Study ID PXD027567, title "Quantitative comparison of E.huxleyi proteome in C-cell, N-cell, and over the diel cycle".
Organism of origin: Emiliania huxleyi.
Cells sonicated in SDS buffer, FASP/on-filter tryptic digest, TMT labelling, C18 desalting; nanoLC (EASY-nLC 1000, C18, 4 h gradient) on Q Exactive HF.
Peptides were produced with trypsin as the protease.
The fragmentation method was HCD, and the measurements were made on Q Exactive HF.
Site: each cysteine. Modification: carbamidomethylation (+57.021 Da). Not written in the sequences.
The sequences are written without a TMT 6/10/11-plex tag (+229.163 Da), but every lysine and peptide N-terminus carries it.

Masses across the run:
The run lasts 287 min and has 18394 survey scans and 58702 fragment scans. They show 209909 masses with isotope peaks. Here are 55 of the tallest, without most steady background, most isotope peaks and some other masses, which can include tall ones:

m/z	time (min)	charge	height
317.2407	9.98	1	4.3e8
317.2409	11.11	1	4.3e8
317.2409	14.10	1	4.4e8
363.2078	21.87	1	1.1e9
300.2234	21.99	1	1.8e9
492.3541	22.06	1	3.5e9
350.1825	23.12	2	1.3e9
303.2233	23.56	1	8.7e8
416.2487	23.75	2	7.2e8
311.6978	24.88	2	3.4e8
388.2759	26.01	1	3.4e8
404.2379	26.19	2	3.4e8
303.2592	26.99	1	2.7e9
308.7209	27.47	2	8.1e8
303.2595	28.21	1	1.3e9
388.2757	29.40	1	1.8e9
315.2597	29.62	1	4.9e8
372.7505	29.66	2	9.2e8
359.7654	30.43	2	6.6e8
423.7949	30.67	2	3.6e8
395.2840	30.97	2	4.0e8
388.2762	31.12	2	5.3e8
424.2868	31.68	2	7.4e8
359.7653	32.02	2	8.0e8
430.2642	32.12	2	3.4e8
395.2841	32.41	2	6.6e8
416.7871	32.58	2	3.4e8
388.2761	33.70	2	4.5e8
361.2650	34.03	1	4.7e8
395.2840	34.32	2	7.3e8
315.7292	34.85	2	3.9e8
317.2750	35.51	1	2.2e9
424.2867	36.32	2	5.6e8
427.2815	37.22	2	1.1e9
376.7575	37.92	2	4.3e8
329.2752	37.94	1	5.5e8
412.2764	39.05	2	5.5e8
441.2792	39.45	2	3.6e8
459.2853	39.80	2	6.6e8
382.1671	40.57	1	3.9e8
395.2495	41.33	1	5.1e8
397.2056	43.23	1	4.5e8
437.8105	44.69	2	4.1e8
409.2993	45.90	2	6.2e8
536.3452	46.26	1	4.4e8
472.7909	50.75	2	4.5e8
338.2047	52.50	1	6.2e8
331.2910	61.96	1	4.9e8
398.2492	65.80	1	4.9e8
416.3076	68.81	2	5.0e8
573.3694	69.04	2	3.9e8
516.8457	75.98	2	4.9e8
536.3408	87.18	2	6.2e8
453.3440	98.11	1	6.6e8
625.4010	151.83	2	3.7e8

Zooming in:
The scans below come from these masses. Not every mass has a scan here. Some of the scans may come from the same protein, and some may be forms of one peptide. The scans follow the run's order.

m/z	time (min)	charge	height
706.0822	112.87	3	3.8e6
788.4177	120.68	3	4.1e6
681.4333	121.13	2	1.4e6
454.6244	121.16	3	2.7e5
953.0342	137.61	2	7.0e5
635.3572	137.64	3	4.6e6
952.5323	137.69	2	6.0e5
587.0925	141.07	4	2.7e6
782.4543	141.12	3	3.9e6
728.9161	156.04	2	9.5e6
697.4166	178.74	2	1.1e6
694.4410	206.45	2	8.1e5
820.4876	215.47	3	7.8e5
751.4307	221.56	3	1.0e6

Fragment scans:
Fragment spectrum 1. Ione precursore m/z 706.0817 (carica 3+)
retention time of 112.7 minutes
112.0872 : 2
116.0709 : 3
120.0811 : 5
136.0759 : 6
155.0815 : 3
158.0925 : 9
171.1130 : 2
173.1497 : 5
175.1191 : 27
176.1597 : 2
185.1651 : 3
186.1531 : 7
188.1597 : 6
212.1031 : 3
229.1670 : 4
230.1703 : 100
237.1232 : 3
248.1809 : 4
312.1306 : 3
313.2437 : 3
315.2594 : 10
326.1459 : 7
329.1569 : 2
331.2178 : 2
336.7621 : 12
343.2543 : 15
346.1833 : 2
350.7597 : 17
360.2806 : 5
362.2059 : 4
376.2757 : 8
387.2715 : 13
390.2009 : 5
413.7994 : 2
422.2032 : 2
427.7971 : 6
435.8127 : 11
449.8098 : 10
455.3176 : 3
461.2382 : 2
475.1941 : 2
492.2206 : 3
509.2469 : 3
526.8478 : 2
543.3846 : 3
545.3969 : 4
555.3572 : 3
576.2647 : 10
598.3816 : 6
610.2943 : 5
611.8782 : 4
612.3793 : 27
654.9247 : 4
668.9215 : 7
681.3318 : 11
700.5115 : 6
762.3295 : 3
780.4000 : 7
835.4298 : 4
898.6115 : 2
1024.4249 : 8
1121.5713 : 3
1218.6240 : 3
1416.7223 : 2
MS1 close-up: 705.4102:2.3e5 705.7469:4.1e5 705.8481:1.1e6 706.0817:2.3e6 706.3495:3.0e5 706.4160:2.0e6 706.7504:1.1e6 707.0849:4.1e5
Proposed peptide: LKPTPGGNLVATYGNR, probability 99%
From: Acetyl-CoA carboxylase (EHUX00137_LOCUS14817, A0A7S3S6L0)
Peaks accounted for:
230.17: whole tag
612.38: b8^2+
175.12: y1
350.76: b2^2+
343.25: b1
681.33: y6
315.26: a1
449.81: b4^2+
158.09: y1-17
780.40: y7
326.15: internal-PGGN
668.92: b9^2+
700.51: b2
136.08: immonium Y
610.29: y5
212.10: internal-PGG
509.25: y4
1121.57: y11
555.36: b7^2+
1218.62: y12
492.22: y4-17
329.16: y3-17
1416.72: y14
526.85: b6^2+
898.61: b4
112.09: immonium R-17
346.18: y3

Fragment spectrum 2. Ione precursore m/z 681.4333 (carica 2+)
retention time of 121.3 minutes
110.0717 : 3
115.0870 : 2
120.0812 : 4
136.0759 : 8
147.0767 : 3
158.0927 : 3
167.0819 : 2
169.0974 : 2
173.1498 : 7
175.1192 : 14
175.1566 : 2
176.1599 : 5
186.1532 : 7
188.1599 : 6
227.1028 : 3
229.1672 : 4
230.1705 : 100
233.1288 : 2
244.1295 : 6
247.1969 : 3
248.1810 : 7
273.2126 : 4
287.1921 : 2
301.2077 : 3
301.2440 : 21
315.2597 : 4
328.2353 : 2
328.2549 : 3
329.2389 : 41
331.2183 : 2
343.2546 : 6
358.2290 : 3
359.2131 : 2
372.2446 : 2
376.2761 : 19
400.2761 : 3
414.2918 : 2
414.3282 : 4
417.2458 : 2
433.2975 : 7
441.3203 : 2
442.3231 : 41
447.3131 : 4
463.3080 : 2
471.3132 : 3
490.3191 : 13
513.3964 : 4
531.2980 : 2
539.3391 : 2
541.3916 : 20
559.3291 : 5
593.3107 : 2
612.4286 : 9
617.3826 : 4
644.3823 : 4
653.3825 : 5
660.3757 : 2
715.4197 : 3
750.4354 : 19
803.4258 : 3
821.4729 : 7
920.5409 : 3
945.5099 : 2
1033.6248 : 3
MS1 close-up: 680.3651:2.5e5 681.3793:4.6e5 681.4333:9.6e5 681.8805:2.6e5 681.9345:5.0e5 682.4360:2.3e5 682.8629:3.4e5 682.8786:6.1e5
Proposed peptide: VLVAPYGGK, probability 99%
From: Acetyl-CoA carboxylase (EHUX00137_LOCUS14817, A0A7S3S6L0)
Peaks accounted for:
230.17: whole tag
329.24: b1
442.32: b2
301.24: a1
541.39: b3
750.44: y5
376.28: y1
490.32: y3
612.43: b4
136.08: immonium Y
821.47: y6
433.30: y2
653.38: y4
414.33: a2
513.40: a3
1033.62: y8
920.54: y7
169.10: internal-AP

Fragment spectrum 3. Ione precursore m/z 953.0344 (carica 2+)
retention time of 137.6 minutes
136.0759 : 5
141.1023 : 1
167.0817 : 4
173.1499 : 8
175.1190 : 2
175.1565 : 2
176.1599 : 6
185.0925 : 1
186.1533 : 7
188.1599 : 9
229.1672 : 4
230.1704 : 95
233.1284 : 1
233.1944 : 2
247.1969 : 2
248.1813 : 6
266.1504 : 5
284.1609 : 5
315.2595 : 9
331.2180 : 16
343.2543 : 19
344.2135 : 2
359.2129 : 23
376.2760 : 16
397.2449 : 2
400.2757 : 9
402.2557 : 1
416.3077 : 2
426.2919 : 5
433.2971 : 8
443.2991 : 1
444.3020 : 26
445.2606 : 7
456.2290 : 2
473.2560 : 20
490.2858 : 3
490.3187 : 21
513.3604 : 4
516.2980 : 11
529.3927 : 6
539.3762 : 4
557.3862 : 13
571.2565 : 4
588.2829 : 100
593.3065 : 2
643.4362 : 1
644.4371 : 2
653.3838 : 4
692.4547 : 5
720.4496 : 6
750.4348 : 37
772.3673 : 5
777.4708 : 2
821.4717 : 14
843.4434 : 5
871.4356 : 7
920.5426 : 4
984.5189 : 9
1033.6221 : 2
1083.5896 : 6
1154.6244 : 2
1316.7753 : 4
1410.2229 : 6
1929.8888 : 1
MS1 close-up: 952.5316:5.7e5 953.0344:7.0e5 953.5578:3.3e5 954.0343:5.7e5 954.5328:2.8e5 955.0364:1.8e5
Proposed peptide: ENDPSVLVAPYGGK picked at isotope +1, probability 99%
From: Acetyl-CoA carboxylase (EHUX00137_LOCUS14817, A0A7S3S6L0)
Peaks accounted for:
588.28: b3
230.17: whole tag
750.43: y5
359.21: b1
490.32: y3
473.26: b2
331.22: a1
376.28: y1
821.47: y6
984.52: b7
433.30: y2
871.44: b6
445.26: a2
1083.59: b8
284.16: internal-PSV
843.44: a6
136.08: immonium Y
266.15: internal-PSV-18
772.37: b5
653.38: y4
571.26: b3-17
1316.78: y11
920.54: y7
167.08: internal-PS-18
397.24: internal-PSVL
1033.62: y8
1154.62: b9
456.23: b2-17
185.09: internal-PS

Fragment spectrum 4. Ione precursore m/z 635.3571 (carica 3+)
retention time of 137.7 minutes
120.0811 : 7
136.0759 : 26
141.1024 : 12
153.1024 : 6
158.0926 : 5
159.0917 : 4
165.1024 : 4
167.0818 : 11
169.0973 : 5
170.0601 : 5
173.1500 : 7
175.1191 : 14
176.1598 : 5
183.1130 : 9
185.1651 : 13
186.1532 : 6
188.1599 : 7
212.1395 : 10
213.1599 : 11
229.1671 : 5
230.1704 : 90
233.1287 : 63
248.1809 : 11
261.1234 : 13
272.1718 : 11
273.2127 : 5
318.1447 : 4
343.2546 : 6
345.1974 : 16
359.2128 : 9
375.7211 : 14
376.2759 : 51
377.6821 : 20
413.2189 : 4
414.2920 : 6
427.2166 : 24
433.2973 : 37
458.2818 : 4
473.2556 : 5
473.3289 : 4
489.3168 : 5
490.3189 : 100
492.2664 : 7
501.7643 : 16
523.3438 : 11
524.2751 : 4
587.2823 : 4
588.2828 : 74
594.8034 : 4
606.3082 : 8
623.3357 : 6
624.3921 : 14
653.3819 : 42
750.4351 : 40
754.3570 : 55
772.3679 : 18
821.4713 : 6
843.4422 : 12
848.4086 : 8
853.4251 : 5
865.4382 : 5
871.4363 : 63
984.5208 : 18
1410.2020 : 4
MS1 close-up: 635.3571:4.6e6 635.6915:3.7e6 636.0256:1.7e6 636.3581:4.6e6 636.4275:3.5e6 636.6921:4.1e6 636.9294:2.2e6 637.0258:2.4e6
Compared with scan 2, this peptide measures about 542.20 Da heavier. Recurring here: that scan's y1, y2, y3, y4, y5 and y6. Shifted by that mass: scan 2's b1 to 871.44 (b6 here), b2 to 984.52 (b7 here).
Proposed peptide: ENDPSVLVAPYGGK, probability 99%
From: Acetyl-CoA carboxylase (EHUX00137_LOCUS14817, A0A7S3S6L0)
Peaks accounted for:
490.32: y3
230.17: whole tag
588.28: b3
871.44: b6
233.13: internal-PY-28
754.36: b5-18
376.28: y1
653.38: y4
750.44: y5
433.30: y2
136.08: immonium Y
772.37: b5
984.52: b7
375.72: y5^2+
185.17: internal-VL-28
261.12: internal-PY
843.44: a6
141.10: internal-AP-28
213.16: internal-VL
359.21: b1
821.47: y6
473.26: b2
853.43: b6-18
169.10: internal-AP
318.14: internal-PYG

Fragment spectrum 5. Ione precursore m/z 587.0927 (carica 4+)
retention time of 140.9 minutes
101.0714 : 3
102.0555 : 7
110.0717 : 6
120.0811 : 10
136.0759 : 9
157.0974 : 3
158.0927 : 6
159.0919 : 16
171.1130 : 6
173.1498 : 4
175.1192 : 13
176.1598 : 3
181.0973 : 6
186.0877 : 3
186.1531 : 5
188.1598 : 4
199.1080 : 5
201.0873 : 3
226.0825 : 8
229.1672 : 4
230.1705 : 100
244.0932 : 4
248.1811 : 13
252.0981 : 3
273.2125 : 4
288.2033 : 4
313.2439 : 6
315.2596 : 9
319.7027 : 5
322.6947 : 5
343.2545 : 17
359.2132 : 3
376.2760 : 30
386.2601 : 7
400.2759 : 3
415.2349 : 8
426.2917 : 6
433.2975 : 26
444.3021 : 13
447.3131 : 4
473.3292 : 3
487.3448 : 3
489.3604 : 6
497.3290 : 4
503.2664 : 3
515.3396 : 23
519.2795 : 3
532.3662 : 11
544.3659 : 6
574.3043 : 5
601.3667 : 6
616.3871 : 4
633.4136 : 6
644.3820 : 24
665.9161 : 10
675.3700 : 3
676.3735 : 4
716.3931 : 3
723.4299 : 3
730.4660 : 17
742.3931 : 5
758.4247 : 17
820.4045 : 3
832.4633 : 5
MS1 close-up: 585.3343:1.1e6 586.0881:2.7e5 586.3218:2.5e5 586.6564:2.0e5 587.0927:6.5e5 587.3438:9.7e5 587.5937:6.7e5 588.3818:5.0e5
Proposed peptide: ITAENAADGWKPTVGK, probability 99%
From: Acetyl-CoA carboxylase (EHUX00137_LOCUS14817, A0A7S3S6L0)
Peaks accounted for:
230.17: whole tag
376.28: y1
433.30: y2
644.38: b4
515.34: b3
343.25: b1
730.47: y5
758.42: b5
159.09: immonium W
444.30: b2
532.37: y3
665.92: y8^2+
315.26: a1
226.08: internal-EN-18
102.06: immonium E
633.41: y4
544.37: y6^2+
158.09: internal-NA-28
171.11: internal-PT-28
426.29: b2-18
601.37: internal-GWK
181.10: internal-PT-18
199.11: internal-PT
244.09: internal-EN
497.33: b3-18
616.39: y4-17
201.09: internal-AE
723.43: y9^2+
157.10: internal-VG
716.39: internal-DGWK
186.09: internal-NA
487.34: a3

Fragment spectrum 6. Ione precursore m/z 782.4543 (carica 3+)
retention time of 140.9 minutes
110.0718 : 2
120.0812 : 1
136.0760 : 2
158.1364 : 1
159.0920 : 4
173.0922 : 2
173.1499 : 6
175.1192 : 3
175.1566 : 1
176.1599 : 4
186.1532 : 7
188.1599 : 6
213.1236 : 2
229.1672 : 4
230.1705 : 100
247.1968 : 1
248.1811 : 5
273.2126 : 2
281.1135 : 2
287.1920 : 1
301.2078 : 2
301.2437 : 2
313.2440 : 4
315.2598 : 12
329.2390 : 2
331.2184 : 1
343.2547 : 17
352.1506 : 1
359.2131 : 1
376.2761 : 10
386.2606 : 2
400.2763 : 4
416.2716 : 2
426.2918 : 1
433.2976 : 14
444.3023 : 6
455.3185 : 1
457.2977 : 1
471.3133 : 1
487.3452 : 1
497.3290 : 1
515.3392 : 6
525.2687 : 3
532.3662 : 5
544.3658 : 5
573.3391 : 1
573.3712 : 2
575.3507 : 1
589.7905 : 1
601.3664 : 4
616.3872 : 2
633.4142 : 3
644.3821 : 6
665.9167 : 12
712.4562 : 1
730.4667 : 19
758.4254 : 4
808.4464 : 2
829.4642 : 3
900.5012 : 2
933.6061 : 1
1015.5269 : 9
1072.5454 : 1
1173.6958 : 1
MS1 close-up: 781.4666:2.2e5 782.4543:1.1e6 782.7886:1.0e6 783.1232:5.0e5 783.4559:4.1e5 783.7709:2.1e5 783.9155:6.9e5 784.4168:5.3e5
Same neutral mass as scan 5, in a different charge state and at about the same time. Shared peaks include scan 5's b5, y1, y2, y3, y4, y5, y6^2+ and y8^2+.
Proposed peptide: ITAENAADGWKPTVGK, probability 99%
From: Acetyl-CoA carboxylase (EHUX00137_LOCUS14817, A0A7S3S6L0)
Peaks accounted for:
230.17: whole tag
730.47: y5
343.25: b1
433.30: y2
315.26: a1
665.92: y8^2+
376.28: y1
1015.53: b8
444.30: b2
644.38: b4
515.34: b3
532.37: y3
544.37: y6^2+
159.09: immonium W
601.37: internal-GWK
758.43: b5
829.46: b6
633.41: y4
808.45: b11^2+
900.50: b7
416.27: y2-17
173.09: internal-TA
616.39: y4-17
426.29: b2-18
487.35: a3
1072.55: b9
497.33: b3-18
455.32: internal-KP
712.46: y5-18

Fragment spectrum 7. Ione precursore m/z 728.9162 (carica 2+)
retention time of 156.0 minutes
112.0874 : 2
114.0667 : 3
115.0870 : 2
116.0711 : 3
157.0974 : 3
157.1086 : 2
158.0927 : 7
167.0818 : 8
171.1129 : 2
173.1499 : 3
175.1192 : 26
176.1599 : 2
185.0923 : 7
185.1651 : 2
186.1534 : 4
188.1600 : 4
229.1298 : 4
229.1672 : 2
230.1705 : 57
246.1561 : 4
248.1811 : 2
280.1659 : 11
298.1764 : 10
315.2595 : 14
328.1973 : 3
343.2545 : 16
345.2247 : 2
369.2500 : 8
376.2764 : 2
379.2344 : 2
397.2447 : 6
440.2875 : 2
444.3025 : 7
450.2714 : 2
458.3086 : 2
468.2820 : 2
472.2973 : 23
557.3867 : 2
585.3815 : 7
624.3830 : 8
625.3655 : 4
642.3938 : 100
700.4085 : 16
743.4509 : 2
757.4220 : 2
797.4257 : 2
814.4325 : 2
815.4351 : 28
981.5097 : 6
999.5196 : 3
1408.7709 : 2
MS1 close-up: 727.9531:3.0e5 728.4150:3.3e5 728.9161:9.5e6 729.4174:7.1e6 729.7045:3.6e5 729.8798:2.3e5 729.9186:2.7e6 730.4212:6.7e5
Proposed peptide: LELDDPSLVAR, probability 99%
From: Acetyl-CoA carboxylase (EHUX00137_LOCUS14817, A0A7S3S6L0)
Peaks accounted for:
642.39: y6
230.17: whole tag
815.44: b5
175.12: y1
472.30: b2
343.25: b1
700.41: b4
315.26: a1
280.17: internal-PSL-18
298.18: internal-PSL
167.08: internal-PS-18
624.38: y6-18
444.30: a2
585.38: b3
185.09: internal-PS
158.09: y1-17
397.24: internal-PSLV
981.51: b7-18
229.13: y2-17
246.16: y2
625.37: y6-17
999.52: b7
157.10: internal-PS-28
328.20: y3-17
171.11: internal-VA
112.09: immonium R-17
345.22: y3
797.43: b5-18
468.28: internal-PSLVA
157.11: y1-18
458.31: y4
757.42: y7
557.39: a3

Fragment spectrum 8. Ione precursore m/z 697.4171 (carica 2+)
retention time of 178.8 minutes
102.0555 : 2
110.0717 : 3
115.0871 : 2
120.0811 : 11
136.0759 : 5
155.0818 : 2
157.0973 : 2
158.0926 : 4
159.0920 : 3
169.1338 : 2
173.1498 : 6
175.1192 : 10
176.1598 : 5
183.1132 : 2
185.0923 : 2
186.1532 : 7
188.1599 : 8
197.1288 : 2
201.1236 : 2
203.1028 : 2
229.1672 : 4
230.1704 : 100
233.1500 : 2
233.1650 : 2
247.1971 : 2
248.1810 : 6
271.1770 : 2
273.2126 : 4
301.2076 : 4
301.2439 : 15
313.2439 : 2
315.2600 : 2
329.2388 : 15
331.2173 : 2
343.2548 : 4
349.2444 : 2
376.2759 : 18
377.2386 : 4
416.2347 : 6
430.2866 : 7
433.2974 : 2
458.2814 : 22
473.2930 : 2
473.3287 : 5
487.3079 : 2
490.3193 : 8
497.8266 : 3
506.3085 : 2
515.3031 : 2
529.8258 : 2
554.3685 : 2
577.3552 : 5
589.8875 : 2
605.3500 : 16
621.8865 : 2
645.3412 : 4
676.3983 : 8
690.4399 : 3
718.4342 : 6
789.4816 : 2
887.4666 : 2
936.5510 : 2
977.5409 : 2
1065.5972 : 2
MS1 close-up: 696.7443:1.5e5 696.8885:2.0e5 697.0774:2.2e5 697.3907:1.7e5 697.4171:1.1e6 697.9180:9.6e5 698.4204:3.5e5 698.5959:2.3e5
Proposed peptide: VEFIWNK, probability 99%
From: Acetyl-CoA carboxylase (EHUX00137_LOCUS14817, A0A7S3S6L0)
Peaks accounted for:
230.17: whole tag
458.28: b2
376.28: y1
605.35: b3
301.24: a1
329.24: b1
120.08: immonium F
490.32: y2
676.40: y3
430.29: a2
718.43: b4
577.36: a3
159.09: immonium W
690.44: a4
102.06: immonium E
473.29: y2-17
936.55: y5
789.48: y4
1065.60: y6

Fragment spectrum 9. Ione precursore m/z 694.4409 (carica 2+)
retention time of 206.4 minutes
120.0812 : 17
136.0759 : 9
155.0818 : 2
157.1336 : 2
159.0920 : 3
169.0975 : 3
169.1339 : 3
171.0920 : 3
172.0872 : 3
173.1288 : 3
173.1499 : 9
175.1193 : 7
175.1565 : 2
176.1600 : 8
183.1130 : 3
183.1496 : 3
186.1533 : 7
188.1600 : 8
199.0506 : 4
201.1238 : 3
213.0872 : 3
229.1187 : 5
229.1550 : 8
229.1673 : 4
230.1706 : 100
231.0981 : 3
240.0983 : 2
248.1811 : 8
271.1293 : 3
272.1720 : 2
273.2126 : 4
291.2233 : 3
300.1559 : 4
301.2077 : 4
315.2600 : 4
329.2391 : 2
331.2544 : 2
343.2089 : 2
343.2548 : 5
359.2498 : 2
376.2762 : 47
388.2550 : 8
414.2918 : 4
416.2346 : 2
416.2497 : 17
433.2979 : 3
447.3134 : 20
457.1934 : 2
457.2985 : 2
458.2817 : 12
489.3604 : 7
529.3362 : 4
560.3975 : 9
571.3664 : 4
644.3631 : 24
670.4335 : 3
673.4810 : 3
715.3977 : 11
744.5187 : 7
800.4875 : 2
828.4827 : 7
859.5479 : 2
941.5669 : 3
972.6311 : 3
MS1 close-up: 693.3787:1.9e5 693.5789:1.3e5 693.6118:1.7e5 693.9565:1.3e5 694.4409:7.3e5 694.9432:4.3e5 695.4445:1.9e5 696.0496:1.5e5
Proposed peptide: WLDAIIAK, probability 99%
From: Acetyl-CoA carboxylase (EHUX00137_LOCUS14817, A0A7S3S6L0)
Peaks accounted for:
230.17: whole tag
376.28: y1
644.36: b3
447.31: y2
416.25: b1
715.40: b4
560.40: y3
388.26: a1
744.52: y5
828.48: b5
529.34: b2
300.16: internal-LDA
159.09: immonium W
941.57: b6
673.48: y4
972.63: y7
859.55: y6
800.49: a5
359.25: y1-17

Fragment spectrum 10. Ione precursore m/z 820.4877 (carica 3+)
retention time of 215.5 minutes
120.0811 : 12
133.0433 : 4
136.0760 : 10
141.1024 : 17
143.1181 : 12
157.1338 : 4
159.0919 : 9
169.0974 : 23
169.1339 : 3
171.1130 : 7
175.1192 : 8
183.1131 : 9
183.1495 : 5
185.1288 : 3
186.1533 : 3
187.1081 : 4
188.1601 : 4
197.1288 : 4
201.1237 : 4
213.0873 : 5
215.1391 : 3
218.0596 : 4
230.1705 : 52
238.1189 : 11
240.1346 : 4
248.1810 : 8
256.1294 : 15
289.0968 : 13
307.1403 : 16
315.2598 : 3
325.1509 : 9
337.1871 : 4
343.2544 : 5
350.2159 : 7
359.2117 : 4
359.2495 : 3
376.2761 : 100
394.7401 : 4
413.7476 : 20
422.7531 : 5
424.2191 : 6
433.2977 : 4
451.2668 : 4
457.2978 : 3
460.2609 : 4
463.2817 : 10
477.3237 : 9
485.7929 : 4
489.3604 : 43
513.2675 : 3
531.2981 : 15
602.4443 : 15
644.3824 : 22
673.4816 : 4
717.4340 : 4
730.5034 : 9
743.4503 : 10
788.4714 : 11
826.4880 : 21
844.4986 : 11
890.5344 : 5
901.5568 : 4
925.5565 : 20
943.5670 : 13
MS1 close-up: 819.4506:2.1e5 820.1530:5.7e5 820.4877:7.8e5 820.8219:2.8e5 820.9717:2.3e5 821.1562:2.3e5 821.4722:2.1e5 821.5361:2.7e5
Proposed peptide: ETALVTVPASSVAICGALLK picked at isotope +1, probability 99%
From: Acetyl-CoA carboxylase (EHUX00137_LOCUS14817, A0A7S3S6L0)
Peaks accounted for:
376.28: y1
230.17: whole tag
489.36: y2
169.10: internal-PA
644.38: b4
826.49: b6-18
925.56: b7-18
141.10: internal-PA-28
531.30: b3
256.13: internal-PAS
602.44: y3
943.57: b7
289.10: internal-CGA
143.12: internal-VA-28
238.12: internal-PAS-18
844.50: b6
743.45: b5
183.11: internal-VT-18
730.50: y5
171.11: internal-VA
890.53: y6
673.48: y4
197.13: internal-VP
187.11: internal-SV
460.26: b2
201.12: internal-VT
359.21: b1
133.04: immonium C(cam)
218.06: internal-CG
157.13: internal-AL-28
185.13: internal-AL
169.13: internal-VP-28
359.25: y1-17
513.27: internal-PASSVA

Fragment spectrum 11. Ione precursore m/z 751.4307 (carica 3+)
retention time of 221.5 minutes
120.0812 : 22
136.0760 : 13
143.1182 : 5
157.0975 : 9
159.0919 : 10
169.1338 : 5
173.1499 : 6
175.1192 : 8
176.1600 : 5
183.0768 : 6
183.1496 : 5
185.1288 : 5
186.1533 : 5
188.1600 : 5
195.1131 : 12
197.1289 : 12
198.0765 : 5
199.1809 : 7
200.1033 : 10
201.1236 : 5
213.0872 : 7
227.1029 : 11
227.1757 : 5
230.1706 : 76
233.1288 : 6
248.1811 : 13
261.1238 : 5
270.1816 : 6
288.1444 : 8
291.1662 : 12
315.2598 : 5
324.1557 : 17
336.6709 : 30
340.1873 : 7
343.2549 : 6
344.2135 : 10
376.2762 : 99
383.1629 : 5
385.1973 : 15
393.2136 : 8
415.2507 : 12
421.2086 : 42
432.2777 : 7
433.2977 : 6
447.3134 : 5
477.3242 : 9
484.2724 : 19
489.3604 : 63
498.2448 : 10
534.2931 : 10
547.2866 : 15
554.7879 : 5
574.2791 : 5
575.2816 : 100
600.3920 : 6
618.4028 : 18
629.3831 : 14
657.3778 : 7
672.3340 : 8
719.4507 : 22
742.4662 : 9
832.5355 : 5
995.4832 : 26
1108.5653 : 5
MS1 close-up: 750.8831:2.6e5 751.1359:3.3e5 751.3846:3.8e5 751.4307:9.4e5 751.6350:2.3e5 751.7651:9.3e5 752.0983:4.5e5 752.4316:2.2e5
Proposed peptide: NACPPPELLAQLTELK, probability 99%
From: Acetyl-CoA carboxylase (EHUX00137_LOCUS14817, A0A7S3S6L0)
Peaks accounted for:
575.28: b3
376.28: y1
230.17: whole tag
489.36: y2
421.21: internal-PPPE
995.48: b7
719.45: y4
618.40: y3
324.16: internal-PPE
547.29: a3
415.25: b2
195.11: internal-PP
227.10: internal-PE
344.21: b1
200.10: internal-AQ
534.29: internal-PPPEL
672.33: b4
199.18: internal-LL-28
340.19: internal-PEL
600.39: y3-18
227.18: internal-LL
185.13: internal-LA
832.54: y5
1108.57: b8

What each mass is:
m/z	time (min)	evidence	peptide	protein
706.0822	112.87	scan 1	LKPTPGGNLVATYGNR	Acetyl-CoA carboxylase (A0A7S3S6L0)
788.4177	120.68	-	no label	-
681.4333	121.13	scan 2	VLVAPYGGK	Acetyl-CoA carboxylase (A0A7S3S6L0)
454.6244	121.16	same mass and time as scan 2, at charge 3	VLVAPYGGK	Acetyl-CoA carboxylase (A0A7S3S6L0)
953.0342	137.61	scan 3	ENDPSVLVAPYGGK picked at isotope +1	Acetyl-CoA carboxylase (A0A7S3S6L0)
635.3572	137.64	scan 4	ENDPSVLVAPYGGK	Acetyl-CoA carboxylase (A0A7S3S6L0)
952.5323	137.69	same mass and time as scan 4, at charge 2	ENDPSVLVAPYGGK	Acetyl-CoA carboxylase (A0A7S3S6L0)
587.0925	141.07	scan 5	ITAENAADGWKPTVGK	Acetyl-CoA carboxylase (A0A7S3S6L0)
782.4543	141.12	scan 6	ITAENAADGWKPTVGK	Acetyl-CoA carboxylase (A0A7S3S6L0)
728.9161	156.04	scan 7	LELDDPSLVAR	Acetyl-CoA carboxylase (A0A7S3S6L0)
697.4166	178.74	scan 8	VEFIWNK	Acetyl-CoA carboxylase (A0A7S3S6L0)
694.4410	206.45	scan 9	WLDAIIAK	Acetyl-CoA carboxylase (A0A7S3S6L0)
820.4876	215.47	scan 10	ETALVTVPASSVAICGALLK picked at isotope +1	Acetyl-CoA carboxylase (A0A7S3S6L0)
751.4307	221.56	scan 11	NACPPPELLAQLTELK	Acetyl-CoA carboxylase (A0A7S3S6L0)

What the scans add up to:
- Scans 1, 2, 3, 4, 5, 6, 7, 8, 9, 10 and 11: 9 peptides of Acetyl-CoA carboxylase (EHUX00137_LOCUS14817, A0A7S3S6L0). These scans cover residues 405-420, 507-534, 554-576, 604-619, 647-660 and 717-727 of its 2165 residues.